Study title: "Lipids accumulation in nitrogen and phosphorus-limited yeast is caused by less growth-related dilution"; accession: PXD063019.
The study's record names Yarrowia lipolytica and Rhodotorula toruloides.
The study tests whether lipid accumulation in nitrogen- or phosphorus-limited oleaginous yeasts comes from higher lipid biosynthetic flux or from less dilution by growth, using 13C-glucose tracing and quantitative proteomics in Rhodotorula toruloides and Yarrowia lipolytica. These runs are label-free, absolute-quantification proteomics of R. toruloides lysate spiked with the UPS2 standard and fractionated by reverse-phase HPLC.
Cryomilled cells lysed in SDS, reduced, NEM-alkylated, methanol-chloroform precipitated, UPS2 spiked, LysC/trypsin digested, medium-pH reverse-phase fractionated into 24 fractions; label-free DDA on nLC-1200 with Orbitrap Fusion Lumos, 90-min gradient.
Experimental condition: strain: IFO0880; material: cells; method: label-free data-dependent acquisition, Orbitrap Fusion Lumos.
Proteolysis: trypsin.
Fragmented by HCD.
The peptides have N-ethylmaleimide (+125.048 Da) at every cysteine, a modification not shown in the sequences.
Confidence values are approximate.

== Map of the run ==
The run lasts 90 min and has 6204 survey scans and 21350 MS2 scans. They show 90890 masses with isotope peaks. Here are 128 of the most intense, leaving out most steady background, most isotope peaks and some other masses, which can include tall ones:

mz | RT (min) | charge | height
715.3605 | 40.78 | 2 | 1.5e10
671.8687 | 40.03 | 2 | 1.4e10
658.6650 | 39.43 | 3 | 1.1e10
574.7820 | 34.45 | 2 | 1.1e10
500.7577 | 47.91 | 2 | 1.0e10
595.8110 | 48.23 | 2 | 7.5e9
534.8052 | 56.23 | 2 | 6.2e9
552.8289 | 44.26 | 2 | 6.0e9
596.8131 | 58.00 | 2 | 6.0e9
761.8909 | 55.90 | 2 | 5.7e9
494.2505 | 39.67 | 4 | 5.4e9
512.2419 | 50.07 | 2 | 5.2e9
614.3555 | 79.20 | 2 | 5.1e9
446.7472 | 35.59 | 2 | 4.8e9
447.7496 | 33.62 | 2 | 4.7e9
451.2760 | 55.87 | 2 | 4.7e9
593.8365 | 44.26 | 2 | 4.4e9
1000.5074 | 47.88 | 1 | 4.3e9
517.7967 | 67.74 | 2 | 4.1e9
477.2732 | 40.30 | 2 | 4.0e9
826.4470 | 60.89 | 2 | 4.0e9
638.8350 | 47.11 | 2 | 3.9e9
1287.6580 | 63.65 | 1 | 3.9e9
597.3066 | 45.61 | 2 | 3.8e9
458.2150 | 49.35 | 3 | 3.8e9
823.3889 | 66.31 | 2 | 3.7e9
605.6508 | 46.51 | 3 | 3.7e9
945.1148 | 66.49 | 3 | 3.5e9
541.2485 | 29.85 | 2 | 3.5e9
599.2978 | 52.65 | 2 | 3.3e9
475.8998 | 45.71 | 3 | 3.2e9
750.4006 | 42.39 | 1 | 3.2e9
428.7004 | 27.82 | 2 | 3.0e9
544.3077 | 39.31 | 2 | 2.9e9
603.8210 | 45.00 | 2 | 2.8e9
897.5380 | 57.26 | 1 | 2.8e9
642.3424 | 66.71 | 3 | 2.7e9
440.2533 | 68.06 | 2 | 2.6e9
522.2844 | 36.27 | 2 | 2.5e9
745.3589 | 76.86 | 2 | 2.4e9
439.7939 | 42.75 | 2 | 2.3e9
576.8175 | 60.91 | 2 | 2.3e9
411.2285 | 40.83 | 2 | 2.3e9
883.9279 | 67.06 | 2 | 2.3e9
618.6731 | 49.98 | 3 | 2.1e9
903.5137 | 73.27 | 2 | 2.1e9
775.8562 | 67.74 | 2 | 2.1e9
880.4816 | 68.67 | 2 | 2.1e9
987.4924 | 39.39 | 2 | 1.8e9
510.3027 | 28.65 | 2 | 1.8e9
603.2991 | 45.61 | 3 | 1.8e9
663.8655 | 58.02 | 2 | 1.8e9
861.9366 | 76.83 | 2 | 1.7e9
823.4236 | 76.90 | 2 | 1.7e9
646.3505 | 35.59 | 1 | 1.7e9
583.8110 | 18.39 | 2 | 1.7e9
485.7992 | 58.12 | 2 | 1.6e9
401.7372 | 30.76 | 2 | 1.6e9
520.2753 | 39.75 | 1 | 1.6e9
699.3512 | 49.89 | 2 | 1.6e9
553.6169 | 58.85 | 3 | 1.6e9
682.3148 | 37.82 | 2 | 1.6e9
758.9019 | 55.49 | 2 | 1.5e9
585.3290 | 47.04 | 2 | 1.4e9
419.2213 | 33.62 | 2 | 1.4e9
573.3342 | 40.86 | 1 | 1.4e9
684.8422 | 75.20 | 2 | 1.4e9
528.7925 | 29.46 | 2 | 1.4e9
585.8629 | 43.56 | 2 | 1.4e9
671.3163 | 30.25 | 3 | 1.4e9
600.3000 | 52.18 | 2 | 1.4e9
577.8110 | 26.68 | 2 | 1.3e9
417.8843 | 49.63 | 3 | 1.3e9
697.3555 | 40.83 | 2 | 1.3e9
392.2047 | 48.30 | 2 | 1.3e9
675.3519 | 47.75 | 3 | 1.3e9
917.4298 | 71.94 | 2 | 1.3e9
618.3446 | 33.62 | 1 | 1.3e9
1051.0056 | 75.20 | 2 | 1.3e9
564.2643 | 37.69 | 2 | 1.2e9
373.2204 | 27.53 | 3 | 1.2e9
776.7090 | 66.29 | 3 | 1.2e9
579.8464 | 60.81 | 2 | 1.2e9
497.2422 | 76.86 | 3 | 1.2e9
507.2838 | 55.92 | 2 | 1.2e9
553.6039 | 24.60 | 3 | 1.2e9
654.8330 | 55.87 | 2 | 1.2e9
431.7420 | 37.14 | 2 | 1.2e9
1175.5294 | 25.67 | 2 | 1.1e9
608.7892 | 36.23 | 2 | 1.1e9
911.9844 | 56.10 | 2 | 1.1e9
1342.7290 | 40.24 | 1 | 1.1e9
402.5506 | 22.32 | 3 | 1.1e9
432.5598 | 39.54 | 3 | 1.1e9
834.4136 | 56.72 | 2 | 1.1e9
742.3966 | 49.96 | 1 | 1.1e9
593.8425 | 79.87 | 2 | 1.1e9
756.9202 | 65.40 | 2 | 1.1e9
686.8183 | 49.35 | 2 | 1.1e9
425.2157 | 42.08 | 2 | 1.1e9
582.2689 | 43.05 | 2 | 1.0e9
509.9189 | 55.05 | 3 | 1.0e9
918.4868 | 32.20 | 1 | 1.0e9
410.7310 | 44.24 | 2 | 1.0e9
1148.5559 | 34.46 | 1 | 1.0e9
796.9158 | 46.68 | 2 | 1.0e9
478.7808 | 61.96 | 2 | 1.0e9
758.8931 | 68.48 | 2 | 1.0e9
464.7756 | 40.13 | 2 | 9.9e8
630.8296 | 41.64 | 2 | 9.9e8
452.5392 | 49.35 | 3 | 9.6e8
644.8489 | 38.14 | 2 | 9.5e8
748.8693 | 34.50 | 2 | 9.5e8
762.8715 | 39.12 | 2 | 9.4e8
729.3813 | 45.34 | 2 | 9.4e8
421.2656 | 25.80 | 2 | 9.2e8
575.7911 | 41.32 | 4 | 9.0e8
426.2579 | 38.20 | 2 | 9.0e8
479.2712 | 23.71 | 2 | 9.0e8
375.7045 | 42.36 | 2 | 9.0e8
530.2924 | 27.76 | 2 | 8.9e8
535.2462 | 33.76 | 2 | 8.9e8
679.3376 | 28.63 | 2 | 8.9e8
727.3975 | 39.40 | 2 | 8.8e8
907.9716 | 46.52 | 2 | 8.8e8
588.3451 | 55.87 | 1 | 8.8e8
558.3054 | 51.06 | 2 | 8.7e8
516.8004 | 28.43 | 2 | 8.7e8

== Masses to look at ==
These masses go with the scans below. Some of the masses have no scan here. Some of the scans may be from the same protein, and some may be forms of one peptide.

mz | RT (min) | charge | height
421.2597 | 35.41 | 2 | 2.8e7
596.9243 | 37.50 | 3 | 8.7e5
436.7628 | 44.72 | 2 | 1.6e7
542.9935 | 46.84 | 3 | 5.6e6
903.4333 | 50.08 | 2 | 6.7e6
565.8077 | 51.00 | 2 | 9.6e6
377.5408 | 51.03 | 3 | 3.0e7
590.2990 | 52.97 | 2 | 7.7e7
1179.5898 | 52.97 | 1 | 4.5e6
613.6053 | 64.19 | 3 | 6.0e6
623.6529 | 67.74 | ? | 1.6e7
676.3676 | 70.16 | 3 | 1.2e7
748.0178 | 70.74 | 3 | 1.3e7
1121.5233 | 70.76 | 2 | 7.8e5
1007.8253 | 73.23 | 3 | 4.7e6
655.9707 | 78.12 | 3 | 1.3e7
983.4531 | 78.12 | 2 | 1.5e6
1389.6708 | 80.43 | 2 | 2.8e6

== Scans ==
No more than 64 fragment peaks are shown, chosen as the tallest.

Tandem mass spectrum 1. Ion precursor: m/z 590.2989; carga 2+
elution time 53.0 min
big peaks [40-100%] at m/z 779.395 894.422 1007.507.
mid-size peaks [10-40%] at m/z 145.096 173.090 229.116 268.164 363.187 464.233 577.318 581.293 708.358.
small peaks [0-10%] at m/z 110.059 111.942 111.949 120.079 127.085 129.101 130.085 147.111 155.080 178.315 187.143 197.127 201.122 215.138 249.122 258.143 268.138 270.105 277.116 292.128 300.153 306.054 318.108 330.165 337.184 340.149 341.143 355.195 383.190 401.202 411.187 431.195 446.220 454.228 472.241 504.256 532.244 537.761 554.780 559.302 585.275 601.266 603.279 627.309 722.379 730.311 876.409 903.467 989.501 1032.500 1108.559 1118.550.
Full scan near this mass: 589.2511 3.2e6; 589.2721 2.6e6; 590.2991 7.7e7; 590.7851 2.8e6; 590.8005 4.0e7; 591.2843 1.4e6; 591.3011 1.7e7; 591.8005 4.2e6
Suggested sequence: ATLDAMLTSEK
How sure: high, 99%
Alternative assignments: none in contention
Protein: Endothelin-converting enzyme, metalloendopeptidase (Rt10032_c15g5489, A0A511KM55)
Ions assigned: 129.10 is y1-H2O, 130.09 is y1-NH3, 145.10 is a2, 147.11 is y1, 155.08 is b2-H2O, 173.09 is b2, 187.14 is TL-CO internal, 197.13 is TL-H2O internal, 201.12 is LD-CO internal, 215.14 is TL internal, 229.12 is LD internal, 258.14 is y2-H2O, 268.16 is b3-H2O, 300.15 is LDA internal, 330.17 is TLD internal, 363.19 is y3, 383.19 is b4-H2O, 401.20 is b4, 431.20 is LDAM internal, 446.22 is y4-H2O, 454.23 is b5-H2O, 464.23 is y4, 472.24 is b5, 504.26 is y9^2, 554.78 is y10^2, 559.30 is y5-H2O, 577.32 is y5, 581.29 is precursor-H2O^2, 603.28 is b6, 708.36 is y6, 779.40 is y7, 876.41 is y8-H2O, 894.42 is y8, 989.50 is y9-H2O, 1007.51 is y9, 1108.56 is y10

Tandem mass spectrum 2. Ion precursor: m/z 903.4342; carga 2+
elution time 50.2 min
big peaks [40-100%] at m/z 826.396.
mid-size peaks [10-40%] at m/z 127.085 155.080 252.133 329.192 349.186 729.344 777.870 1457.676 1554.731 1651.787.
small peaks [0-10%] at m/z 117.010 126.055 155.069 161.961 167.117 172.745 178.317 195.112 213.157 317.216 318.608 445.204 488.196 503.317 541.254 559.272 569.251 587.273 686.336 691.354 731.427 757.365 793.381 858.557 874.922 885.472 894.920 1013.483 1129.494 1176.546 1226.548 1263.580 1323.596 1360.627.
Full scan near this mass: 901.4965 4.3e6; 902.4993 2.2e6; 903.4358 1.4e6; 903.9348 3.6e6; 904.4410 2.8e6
Suggested sequence: GPPPPPSYPMINNDGPR
How sure: high, 99%
Alternative assignments: none in contention
Protein: Alpha-mannosidase (FGENESH: predicted gene_17.6, A0A0K3CRH4)
Ions assigned: 127.09 is a2, 155.08 is b2, 167.12 is PP-CO internal, 195.11 is PP internal, 252.13 is b3, 329.19 is y3, 349.19 is b4, 445.20 is PPSY internal, 729.34 is y13^2, 777.87 is y14^2, 793.38 is b8, 826.40 is y15^2, 874.92 is y16^2, 894.92 is precursor-NH3^2, 1013.48 is y9, 1176.55 is y10, 1263.58 is y11, 1360.63 is y12, 1457.68 is y13, 1554.73 is y14, 1651.79 is y15

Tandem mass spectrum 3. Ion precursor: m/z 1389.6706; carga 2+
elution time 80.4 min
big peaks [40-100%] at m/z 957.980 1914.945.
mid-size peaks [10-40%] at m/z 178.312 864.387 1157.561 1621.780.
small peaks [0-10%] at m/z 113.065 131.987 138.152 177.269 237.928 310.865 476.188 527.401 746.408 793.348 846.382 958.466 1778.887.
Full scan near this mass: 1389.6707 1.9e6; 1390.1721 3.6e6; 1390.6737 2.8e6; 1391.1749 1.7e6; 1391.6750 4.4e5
Suggested sequence: YWSDQLAPPVPAFSSPSSDGATAGTLR
How sure: low, 60%
Alternative assignments: none in contention
Protein: BY PROTMAP: gi|342321065|gb|EGU13003.1| Proteophosphoglycan ppg4 [Rhodotorula glutinis ATCC 204091] (FGENESH: predicted gene_5.587, A0A0K3CJ11), if the peptide is right
Ions assigned: 746.41 is y8, 793.35 is b6, 846.38 is b7-H2O, 864.39 is b7, 957.98 is y20^2, 1157.56 is b10, 1621.78 is y17, 1914.95 is y20

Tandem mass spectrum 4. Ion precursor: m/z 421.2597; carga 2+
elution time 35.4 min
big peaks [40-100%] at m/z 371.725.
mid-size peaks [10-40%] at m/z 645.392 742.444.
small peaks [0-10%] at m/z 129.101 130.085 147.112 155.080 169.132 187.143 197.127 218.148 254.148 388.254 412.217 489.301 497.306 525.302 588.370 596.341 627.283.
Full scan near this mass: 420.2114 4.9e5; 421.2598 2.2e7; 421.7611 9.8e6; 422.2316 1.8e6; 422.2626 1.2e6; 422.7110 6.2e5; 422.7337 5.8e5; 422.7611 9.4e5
Suggested sequence: VPGVTGIAK
How sure: high, 99%
Alternative assignments: none in contention
Protein: PUA-like domain-containing protein (AAT19DRAFT_11366, A0A2S9ZWL4)
Ions assigned: 129.10 is y1-H2O, 130.09 is y1-NH3, 147.11 is y1, 155.08 is PG internal, 169.13 is a2, 197.13 is b2, 218.15 is y2, 254.15 is b3, 371.73 is y8^2, 388.25 is y4, 412.22 is PGVTG internal, 489.30 is y5, 525.30 is PGVTGI internal, 588.37 is y6, 645.39 is y7, 742.44 is y8

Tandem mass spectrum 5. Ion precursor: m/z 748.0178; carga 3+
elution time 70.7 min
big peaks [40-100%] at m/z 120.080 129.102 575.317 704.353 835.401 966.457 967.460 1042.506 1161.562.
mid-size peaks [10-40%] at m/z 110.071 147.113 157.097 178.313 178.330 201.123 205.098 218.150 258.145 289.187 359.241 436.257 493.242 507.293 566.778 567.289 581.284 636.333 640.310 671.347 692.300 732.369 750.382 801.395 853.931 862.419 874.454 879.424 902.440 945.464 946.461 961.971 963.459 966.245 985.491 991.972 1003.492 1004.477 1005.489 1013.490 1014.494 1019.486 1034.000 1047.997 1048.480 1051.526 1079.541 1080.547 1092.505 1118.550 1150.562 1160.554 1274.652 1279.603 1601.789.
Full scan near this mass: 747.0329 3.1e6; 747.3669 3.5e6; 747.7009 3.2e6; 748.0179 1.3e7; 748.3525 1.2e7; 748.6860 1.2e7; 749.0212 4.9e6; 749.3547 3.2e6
Suggested sequence: FGDSERPLTFEQMESEIAR
How sure: high, 99%
Alternative assignments: none in contention
Protein: BY PROTMAP: gi|342321065|gb|EGU13003.1| Proteophosphoglycan ppg4 [Rhodotorula glutinis ATCC 204091] (FGENESH: predicted gene_5.587, A0A0K3CJ11)
Ions assigned: 120.08 is immonium F, 205.10 is b2, 359.24 is y3, 493.24 is b9-H2O^2, 566.78 is b10-H2O^2, 575.32 is y5, 640.31 is b11^2, 692.30 is b6, 835.40 is y7, 853.93 is y14^2, 902.44 is b8, 961.97 is y16^2, 963.46 is y8, 1003.49 is b9, 1019.49 is y17^2, 1048.00 is y18^2, 1092.51 is y9, 1150.56 is b10, 1279.60 is b11
Looks chimeric with: GVTMIHPGYGFLSENEAFAAK/3 at m/z 747.03, with 147.11 is y1, 157.10 is b2, 218.15 is y2, 258.15 is b3, 289.19 is y3, 436.26 is y4, 507.29 is y5, 750.38 is y7, 879.42 is y8, 966.46 is y9, 1013.49 is b10, 1079.54 is y10, 1160.55 is b11

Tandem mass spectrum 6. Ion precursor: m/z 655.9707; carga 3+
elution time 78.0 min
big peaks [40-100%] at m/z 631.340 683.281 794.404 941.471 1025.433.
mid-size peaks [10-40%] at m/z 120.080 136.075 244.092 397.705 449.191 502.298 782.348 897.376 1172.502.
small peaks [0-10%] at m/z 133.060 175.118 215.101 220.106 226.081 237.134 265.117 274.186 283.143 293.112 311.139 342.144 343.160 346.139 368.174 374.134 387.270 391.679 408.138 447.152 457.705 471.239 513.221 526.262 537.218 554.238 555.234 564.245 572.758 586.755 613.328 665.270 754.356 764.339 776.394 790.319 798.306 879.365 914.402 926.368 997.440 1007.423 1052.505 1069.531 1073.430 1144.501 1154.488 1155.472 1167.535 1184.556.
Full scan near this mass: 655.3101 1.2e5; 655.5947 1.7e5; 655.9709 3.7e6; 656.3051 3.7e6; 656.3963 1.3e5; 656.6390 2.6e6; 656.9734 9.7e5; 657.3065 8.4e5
Suggested sequence: VHMGEEVDQFYEDLVR
How sure: high, 98%
Alternative assignments: none in contention
Protein: Alpha-mannosidase (FGENESH: predicted gene_17.6, A0A0K3CRH4)
Ions assigned: 120.08 is immonium F, 136.08 is immonium Y, 175.12 is y1, 215.10 is VD internal, 237.13 is b2, 244.09 is DQ internal, 265.12 is YE-CO internal, 274.19 is y2, 283.14 is FY-CO internal, 293.11 is YE internal, 311.14 is FY internal, 342.14 is b6^2, 343.16 is VDQ internal, 368.17 is b3, 387.27 is y3, 391.68 is b7^2, 397.71 is y6^2, 408.14 is YED internal, 447.15 is MGEE internal, 449.19 is b8^2, 471.24 is y7^2, 502.30 is y4, 513.22 is b9^2, 526.26 is y8-H2O^2, 554.24 is b5, 586.76 is b10^2, 613.33 is y5-H2O, 631.34 is y5, 665.27 is b6-H2O, 683.28 is b6, 754.36 is a7, 764.34 is b7-H2O, 776.39 is y6-H2O, 782.35 is b7, 790.32 is b13^2, 794.40 is y6, 879.37 is b8-H2O, 897.38 is b8, 941.47 is y7, 997.44 is a9, 1007.42 is b9-H2O, 1025.43 is b9, 1052.51 is y8-NH3, 1069.53 is y8, 1144.50 is a10, 1154.49 is b10-H2O, 1155.47 is b10-NH3, 1167.54 is y9-NH3, 1172.50 is b10, 1184.56 is y9

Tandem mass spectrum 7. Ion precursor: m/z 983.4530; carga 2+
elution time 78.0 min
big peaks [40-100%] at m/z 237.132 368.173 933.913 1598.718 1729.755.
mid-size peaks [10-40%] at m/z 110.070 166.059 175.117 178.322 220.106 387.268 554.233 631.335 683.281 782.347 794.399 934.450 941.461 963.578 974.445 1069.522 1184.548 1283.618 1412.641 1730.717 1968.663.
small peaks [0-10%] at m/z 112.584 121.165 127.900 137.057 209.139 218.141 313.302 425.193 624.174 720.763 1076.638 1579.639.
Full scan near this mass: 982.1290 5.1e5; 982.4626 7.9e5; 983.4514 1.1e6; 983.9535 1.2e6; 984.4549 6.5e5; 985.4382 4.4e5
The same neutral mass as scan 6, at another charge and at about the same time. Shared peaks include that scan's b7, y1, y3, y5, y6, y7, y8 and y9.
Suggested sequence: VHMGEEVDQFYEDLVR
How sure: high, 99%
Alternative assignments: none in contention
Protein: Alpha-mannosidase (FGENESH: predicted gene_17.6, A0A0K3CRH4)
Ions assigned: 110.07 is immonium H, 175.12 is y1, 209.14 is a2, 237.13 is b2, 368.17 is b3, 387.27 is y3, 425.19 is b4, 554.23 is b5, 631.34 is y5, 683.28 is b6, 782.35 is b7, 794.40 is y6, 933.91 is y15^2, 941.46 is y7, 974.45 is precursor-H2O^2, 1069.52 is y8, 1184.55 is y9, 1283.62 is y10, 1412.64 is y11, 1579.64 is b13, 1598.72 is y13, 1729.76 is y14

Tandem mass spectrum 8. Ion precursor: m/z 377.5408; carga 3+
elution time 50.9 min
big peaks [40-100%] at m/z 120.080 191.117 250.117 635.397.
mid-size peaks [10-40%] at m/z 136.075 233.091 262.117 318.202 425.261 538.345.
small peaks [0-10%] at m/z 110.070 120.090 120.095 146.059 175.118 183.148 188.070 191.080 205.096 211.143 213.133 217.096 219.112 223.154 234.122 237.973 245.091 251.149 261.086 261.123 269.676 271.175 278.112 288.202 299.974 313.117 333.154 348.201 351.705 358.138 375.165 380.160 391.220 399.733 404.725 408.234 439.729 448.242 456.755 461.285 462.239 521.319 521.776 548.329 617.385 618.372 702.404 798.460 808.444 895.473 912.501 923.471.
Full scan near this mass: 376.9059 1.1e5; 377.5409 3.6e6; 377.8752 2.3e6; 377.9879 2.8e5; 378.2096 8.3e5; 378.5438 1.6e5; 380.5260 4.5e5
Suggested sequence: AFNYPLHIR
How sure: high, 99%
Alternative assignments: none in contention
Protein: Alpha-mannosidase (FGENESH: predicted gene_17.6, A0A0K3CRH4)
Ions assigned: 110.07 is immonium H, 120.08 is immonium F, 136.08 is immonium Y, 175.12 is y1, 183.15 is PL-CO internal, 191.12 is a2, 211.14 is PL internal, 213.13 is y3^2, 219.11 is b2, 223.15 is LH-CO internal, 234.12 is FN-CO internal, 250.12 is NY-CO internal, 251.15 is LH internal, 261.12 is YP internal, 262.12 is FN internal, 269.68 is y4^2, 271.18 is y2-NH3, 278.11 is NY internal, 288.20 is y2, 318.20 is y5^2, 333.15 is b3, 348.20 is PLH internal, 375.17 is NYP internal, 391.22 is y6-NH3^2, 399.73 is y6^2, 408.23 is y3-NH3, 425.26 is y3, 448.24 is y7-NH3^2, 456.76 is y7^2, 461.29 is PLHI internal, 521.32 is y4-NH3, 521.78 is y8-NH3^2, 538.35 is y4, 618.37 is y5-NH3, 635.40 is y5, 798.46 is y6, 895.47 is y7-NH3, 912.50 is y7

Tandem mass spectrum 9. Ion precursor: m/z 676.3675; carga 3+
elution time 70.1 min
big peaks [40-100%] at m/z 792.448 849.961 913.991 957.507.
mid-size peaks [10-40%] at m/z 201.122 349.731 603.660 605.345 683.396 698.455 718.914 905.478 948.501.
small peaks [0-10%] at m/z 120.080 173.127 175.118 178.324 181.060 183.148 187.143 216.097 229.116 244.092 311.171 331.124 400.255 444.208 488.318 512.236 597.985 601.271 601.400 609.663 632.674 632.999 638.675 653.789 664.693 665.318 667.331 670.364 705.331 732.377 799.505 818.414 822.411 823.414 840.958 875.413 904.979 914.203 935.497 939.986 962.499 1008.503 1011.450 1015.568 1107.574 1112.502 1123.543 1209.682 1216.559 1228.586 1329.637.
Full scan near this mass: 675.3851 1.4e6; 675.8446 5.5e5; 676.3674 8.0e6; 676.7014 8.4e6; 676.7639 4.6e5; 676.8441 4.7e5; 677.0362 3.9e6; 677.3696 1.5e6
Suggested sequence: ISQDFARPPSETPLSILR
How sure: high, 99%
Alternative assignments: none in contention
Protein: BY PROTMAP: gi|342321065|gb|EGU13003.1| Proteophosphoglycan ppg4 [Rhodotorula glutinis ATCC 204091] (FGENESH: predicted gene_5.587, A0A0K3CJ11)
Ions assigned: 120.08 is immonium F, 173.13 is a2, 175.12 is y1, 201.12 is b2, 216.10 is SQ internal, 244.09 is QD internal, 311.17 is b3-H2O, 331.12 is SQD internal, 349.73 is y6^2, 400.26 is y7^2, 444.21 is b4, 488.32 is y4, 512.24 is PPSET internal, 601.40 is y5, 605.35 is y11^2, 609.66 is y16^3, 638.68 is y17^3, 665.32 is b12^2, 670.36 is precursor-H2O^3, 683.40 is y12^2, 698.46 is y6, 705.33 is b13-NH3^2, 718.91 is y13^2, 792.45 is y14^2, 799.51 is y7, 818.41 is b7, 840.96 is y15-H2O^2, 849.96 is y15^2, 904.98 is y16-H2O^2, 905.48 is y16-NH3^2, 913.99 is y16^2, 948.50 is y17-H2O^2, 957.51 is y17^2, 1015.57 is y9, 1209.68 is y11, 1228.59 is b11, 1329.64 is b12

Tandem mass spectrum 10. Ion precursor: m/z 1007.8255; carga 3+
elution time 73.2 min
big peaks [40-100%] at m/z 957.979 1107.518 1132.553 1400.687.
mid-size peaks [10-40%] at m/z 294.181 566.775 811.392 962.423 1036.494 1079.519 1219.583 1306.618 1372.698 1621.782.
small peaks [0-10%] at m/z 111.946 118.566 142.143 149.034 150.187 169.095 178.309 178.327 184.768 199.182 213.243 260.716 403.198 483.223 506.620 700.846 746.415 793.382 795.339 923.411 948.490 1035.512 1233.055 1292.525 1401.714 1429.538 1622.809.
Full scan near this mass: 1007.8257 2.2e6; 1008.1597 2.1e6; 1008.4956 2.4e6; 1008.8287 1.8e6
Suggested sequence: SRYWSDQLAPPVPAFSSPSSDGATAGTLR
How sure: fairly high, 90%
Alternative assignments: none in contention
Protein: BY PROTMAP: gi|342321065|gb|EGU13003.1| Proteophosphoglycan ppg4 [Rhodotorula glutinis ATCC 204091] (FGENESH: predicted gene_5.587, A0A0K3CJ11)
Ions assigned: 169.10 is AP internal, 294.18 is PPV internal, 403.20 is PAFS internal, 566.78 is y12^2, 700.85 is b12^2, 746.42 is y8, 795.34 is b6, 811.39 is y17^2, 923.41 is b7, 948.49 is y10, 957.98 is y20^2, 1035.51 is y11, 1036.49 is b8, 1079.52 is a9, 1107.52 is b9, 1132.55 is y12, 1219.58 is y13, 1306.62 is y14, 1372.70 is a12, 1400.69 is b12, 1621.78 is y17

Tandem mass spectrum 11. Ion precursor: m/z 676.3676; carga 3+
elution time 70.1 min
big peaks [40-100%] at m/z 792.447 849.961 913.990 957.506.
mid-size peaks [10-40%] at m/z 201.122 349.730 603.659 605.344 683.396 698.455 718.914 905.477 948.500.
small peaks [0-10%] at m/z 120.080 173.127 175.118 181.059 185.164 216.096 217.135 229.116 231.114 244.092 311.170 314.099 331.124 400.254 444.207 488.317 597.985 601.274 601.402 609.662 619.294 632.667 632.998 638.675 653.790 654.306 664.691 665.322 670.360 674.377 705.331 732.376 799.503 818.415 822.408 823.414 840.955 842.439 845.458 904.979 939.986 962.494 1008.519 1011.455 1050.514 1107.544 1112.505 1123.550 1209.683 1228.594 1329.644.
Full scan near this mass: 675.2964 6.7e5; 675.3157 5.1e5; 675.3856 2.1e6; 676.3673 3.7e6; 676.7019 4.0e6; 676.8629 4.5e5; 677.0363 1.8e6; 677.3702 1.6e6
Same precursor as scan 9 and at about the same time. Shared peaks include that scan's y12^2, y13^2, y14^2, y15^2, y16^2, y16^3, y17^2 and y17^3.
Suggested sequence: ISQDFARPPSETPLSILR
How sure: high, 99%
Alternative assignments: none in contention
Protein: BY PROTMAP: gi|342321065|gb|EGU13003.1| Proteophosphoglycan ppg4 [Rhodotorula glutinis ATCC 204091] (FGENESH: predicted gene_5.587, A0A0K3CJ11)
Ions assigned: 120.08 is immonium F, 173.13 is a2, 175.12 is y1, 201.12 is b2, 216.10 is SQ internal, 244.09 is QD internal, 311.17 is b3-H2O, 331.12 is SQD internal, 349.73 is y6^2, 400.25 is y7^2, 444.21 is b4, 488.32 is y4, 601.40 is y5, 605.34 is y11^2, 609.66 is y16^3, 638.68 is y17^3, 665.32 is b12^2, 670.36 is precursor-H2O^3, 683.40 is y12^2, 698.46 is y6, 705.33 is b13-NH3^2, 718.91 is y13^2, 792.45 is y14^2, 799.50 is y7, 818.42 is b7, 840.96 is y15-H2O^2, 849.96 is y15^2, 904.98 is y16-H2O^2, 905.48 is y16-NH3^2, 913.99 is y16^2, 948.50 is y17-H2O^2, 957.51 is y17^2, 1209.68 is y11, 1228.59 is b11, 1329.64 is b12

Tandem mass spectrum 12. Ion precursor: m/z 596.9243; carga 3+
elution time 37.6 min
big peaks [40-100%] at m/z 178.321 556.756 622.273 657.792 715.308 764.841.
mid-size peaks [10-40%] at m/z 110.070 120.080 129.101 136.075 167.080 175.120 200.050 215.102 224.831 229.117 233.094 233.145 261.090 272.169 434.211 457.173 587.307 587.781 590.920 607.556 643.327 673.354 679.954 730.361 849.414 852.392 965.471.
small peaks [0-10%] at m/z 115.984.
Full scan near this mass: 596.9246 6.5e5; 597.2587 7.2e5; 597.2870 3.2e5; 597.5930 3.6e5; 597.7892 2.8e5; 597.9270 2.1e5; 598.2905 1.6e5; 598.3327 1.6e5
Suggested sequence: EMVDAMGGMHSPHYAR
How sure: high, 99%
Alternative assignments: none in contention
Protein: Phosphatidylinositol 3-kinase VPS34 (FGENESH: predicted gene_1.303, A0A0K3C710)
Ions assigned: 110.07 is immonium H, 136.08 is immonium Y, 175.12 is y1, 215.10 is VD internal, 233.09 is a2, 261.09 is b2, 434.21 is y7^2, 457.17 is b4-H2O, 556.76 is y10^2, 590.92 is precursor-H2O^3, 622.27 is y11^2, 643.33 is y5, 657.79 is y12^2, 715.31 is y13^2, 730.36 is y6, 764.84 is y14^2, 849.41 is y7-H2O

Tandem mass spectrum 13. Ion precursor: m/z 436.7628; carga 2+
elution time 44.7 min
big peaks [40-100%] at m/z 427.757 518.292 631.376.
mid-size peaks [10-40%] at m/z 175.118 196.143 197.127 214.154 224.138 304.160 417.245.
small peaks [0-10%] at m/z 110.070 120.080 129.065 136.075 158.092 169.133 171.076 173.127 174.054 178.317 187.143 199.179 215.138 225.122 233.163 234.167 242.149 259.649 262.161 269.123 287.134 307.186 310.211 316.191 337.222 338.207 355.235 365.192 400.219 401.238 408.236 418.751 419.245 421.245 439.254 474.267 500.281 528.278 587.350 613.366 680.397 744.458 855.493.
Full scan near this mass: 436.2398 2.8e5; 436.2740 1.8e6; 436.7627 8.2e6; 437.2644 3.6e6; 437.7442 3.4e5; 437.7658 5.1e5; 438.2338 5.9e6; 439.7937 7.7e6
Suggested sequence: QILTLER
How sure: high, 99%
Alternative assignments: none in contention
Protein: Nucleus protein (Rt10032_c02g1220, A0A511K9Z3)
Ions assigned: 158.09 is y1-NH3, 175.12 is y1, 187.14 is LT-CO internal, 197.13 is LT-H2O internal, 214.15 is a2, 215.14 is LT internal, 224.14 is b2-H2O, 225.12 is b2-NH3, 242.15 is b2, 259.65 is y4^2, 287.13 is y2-NH3, 304.16 is y2, 307.19 is y5-H2O^2, 316.19 is y5^2, 337.22 is b3-H2O, 338.21 is b3-NH3, 355.24 is b3, 400.22 is y3-NH3, 417.25 is y3, 427.76 is precursor-H2O^2, 439.25 is b4-NH3, 500.28 is y4-H2O, 518.29 is y4, 613.37 is y5-H2O, 631.38 is y5, 680.40 is b6-H2O, 744.46 is y6

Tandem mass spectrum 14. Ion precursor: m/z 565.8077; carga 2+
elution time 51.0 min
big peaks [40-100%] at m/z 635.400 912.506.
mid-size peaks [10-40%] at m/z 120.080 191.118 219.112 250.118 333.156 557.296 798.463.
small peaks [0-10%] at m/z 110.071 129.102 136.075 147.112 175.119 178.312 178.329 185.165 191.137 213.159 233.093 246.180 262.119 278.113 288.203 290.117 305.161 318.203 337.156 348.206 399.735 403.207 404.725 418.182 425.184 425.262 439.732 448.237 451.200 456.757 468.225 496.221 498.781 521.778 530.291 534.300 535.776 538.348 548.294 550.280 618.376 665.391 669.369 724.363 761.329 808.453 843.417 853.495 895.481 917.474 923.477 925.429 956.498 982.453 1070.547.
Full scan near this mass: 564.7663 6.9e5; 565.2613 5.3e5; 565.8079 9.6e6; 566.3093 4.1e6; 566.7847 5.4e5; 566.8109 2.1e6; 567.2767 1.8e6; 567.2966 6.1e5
The same neutral mass as scan 8, in a different charge state and at about the same time. Shared peaks include scan 8's y3, y4, y5, y5^2, y6, y6^2, y7 and y7^2.
Suggested sequence: AFNYPLHIR
How sure: high, 99%
Alternative assignments: none in contention
Protein: Alpha-mannosidase (FGENESH: predicted gene_17.6, A0A0K3CRH4)
Ions assigned: 110.07 is immonium H, 120.08 is immonium F, 136.08 is immonium Y, 175.12 is y1, 191.12 is a2, 219.11 is b2, 250.12 is NY-CO internal, 262.12 is FN internal, 278.11 is NY internal, 288.20 is y2, 305.16 is a3, 318.20 is y5^2, 333.16 is b3, 348.21 is PLH internal, 399.74 is y6^2, 425.18 is FNY internal, 425.26 is y3, 456.76 is y7^2, 468.23 is a4, 496.22 is b4, 521.78 is y8-NH3^2, 530.29 is y8^2, 538.35 is y4, 557.30 is precursor-NH3^2, 618.38 is y5-NH3, 635.40 is y5, 798.46 is y6, 843.42 is b7, 895.48 is y7-NH3, 912.51 is y7, 956.50 is b8

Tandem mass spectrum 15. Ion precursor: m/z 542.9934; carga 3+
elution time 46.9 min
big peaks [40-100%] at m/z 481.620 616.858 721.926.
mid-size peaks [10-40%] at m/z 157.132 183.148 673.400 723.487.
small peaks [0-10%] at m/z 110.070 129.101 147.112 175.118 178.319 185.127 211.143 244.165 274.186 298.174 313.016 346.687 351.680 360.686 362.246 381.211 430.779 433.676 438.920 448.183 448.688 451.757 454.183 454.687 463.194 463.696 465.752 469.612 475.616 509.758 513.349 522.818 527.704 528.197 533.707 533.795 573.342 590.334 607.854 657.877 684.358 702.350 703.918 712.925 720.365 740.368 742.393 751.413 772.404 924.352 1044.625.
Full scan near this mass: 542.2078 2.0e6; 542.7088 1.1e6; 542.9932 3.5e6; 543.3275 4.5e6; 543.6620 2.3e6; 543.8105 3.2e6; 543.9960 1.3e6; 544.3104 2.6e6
Suggested sequence: ALPLSTPSHPLPIRK
How sure: high, 99%
Alternative assignments: none in contention
Protein: BY PROTMAP: gi|342321065|gb|EGU13003.1| Proteophosphoglycan ppg4 [Rhodotorula glutinis ATCC 204091] (FGENESH: predicted gene_5.587, A0A0K3CJ11)
Ions assigned: 110.07 is immonium H, 129.10 is y1-H2O, 147.11 is y1, 157.13 is a2, 183.15 is LP-CO internal, 185.13 is b2, 211.14 is LP internal, 298.17 is PLS internal, 362.25 is y6^2, 430.78 is y7^2, 481.62 is y13^3, 513.35 is y4, 522.82 is y9^2, 573.34 is y10^2, 607.85 is y11-H2O^2, 616.86 is y11^2, 673.40 is y12^2, 712.93 is y13-H2O^2, 721.93 is y13^2, 723.49 is y6, 1044.63 is y9

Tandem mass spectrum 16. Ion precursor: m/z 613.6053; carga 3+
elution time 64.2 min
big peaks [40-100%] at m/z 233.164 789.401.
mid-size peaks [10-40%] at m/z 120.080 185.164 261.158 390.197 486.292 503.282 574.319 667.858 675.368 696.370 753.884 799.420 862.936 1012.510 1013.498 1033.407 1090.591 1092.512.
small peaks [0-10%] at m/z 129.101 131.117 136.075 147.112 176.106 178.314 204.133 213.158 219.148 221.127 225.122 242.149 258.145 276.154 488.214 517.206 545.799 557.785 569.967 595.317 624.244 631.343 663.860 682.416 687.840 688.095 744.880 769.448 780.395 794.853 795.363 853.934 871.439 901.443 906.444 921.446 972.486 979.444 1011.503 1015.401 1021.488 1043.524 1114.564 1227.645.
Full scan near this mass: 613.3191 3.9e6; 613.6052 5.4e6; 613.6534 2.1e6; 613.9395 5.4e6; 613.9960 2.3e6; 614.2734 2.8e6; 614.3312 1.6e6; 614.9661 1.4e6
Suggested sequence: IRIYEMDCDANENK
How sure: low, 40%
Alternative assignments: none in contention
Protein: BY PROTMAP: gi|342321065|gb|EGU13003.1| Proteophosphoglycan ppg4 [Rhodotorula glutinis ATCC 204091] (FGENESH: predicted gene_5.587, A0A0K3CJ11), if the peptide is right
Ions assigned: 129.10 is y1-H2O, 136.08 is immonium Y, 147.11 is y1, 261.16 is y2, 390.20 is y3, 517.21 is y8^2, 789.40 is b6-NH3, 921.45 is b7, 1033.41 is y8

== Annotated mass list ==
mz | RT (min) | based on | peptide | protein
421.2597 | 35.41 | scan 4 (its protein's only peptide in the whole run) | VPGVTGIAK | PUA-like domain-containing protein (A0A2S9ZWL4) (rests on one peptide)
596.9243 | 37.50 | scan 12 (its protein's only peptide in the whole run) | EMVDAMGGMHSPHYAR | Phosphatidylinositol 3-kinase VPS34 (A0A0K3C710) (rests on one peptide)
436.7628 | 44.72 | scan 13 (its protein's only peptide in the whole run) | QILTLER | Nucleus protein (A0A511K9Z3) (rests on one peptide)
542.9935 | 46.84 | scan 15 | ALPLSTPSHPLPIRK | BY PROTMAP: gi|342321065|gb|EGU13003.1| Proteophosphoglycan ppg4 [Rhodotorula glutinis ATCC 204091] (A0A0K3CJ11)
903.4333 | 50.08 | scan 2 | GPPPPPSYPMINNDGPR | Alpha-mannosidase (A0A0K3CRH4)
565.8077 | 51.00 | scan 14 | AFNYPLHIR | Alpha-mannosidase (A0A0K3CRH4)
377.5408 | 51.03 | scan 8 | AFNYPLHIR | Alpha-mannosidase (A0A0K3CRH4)
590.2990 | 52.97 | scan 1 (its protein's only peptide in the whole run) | ATLDAMLTSEK | Endothelin-converting enzyme, metalloendopeptidase (A0A511KM55) (rests on one peptide)
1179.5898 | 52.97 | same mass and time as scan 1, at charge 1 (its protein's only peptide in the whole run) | ATLDAMLTSEK | Endothelin-converting enzyme, metalloendopeptidase (A0A511KM55) (rests on one peptide)
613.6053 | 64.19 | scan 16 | IRIYEMDCDANENK (only a guess) | BY PROTMAP: gi|342321065|gb|EGU13003.1| Proteophosphoglycan ppg4 [Rhodotorula glutinis ATCC 204091] (A0A0K3CJ11), if the peptide is right
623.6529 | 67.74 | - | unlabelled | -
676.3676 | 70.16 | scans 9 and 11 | ISQDFARPPSETPLSILR | BY PROTMAP: gi|342321065|gb|EGU13003.1| Proteophosphoglycan ppg4 [Rhodotorula glutinis ATCC 204091] (A0A0K3CJ11)
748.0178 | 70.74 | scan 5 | FGDSERPLTFEQMESEIAR | BY PROTMAP: gi|342321065|gb|EGU13003.1| Proteophosphoglycan ppg4 [Rhodotorula glutinis ATCC 204091] (A0A0K3CJ11)
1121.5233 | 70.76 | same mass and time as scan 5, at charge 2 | FGDSERPLTFEQMESEIAR | BY PROTMAP: gi|342321065|gb|EGU13003.1| Proteophosphoglycan ppg4 [Rhodotorula glutinis ATCC 204091] (A0A0K3CJ11)
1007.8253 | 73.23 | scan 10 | SRYWSDQLAPPVPAFSSPSSDGATAGTLR | BY PROTMAP: gi|342321065|gb|EGU13003.1| Proteophosphoglycan ppg4 [Rhodotorula glutinis ATCC 204091] (A0A0K3CJ11)
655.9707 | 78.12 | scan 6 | VHMGEEVDQFYEDLVR | Alpha-mannosidase (A0A0K3CRH4)
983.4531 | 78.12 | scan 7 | VHMGEEVDQFYEDLVR | Alpha-mannosidase (A0A0K3CRH4)
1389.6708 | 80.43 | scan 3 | YWSDQLAPPVPAFSSPSSDGATAGTLR (uncertain) | BY PROTMAP: gi|342321065|gb|EGU13003.1| Proteophosphoglycan ppg4 [Rhodotorula glutinis ATCC 204091] (A0A0K3CJ11), if the peptide is right

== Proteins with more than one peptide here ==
- Scans 2, 6, 7, 8 and 14: 3 peptides of Alpha-mannosidase (FGENESH: predicted gene_17.6, A0A0K3CRH4). These scans cover residues 5-21, 533-548 and 1016-1024 of its 1145 residues.
- Scans 5, 9, 10, 11 and 15: 4 peptides of BY PROTMAP: gi|342321065|gb|EGU13003.1| Proteophosphoglycan ppg4 [Rhodotorula glutinis ATCC 204091] (FGENESH: predicted gene_5.587, A0A0K3CJ11). These scans cover residues 499-513, 1057-1074, 1128-1156 and 1557-1575 of its 2510 residues. Scans 3 and 16 may belong here too.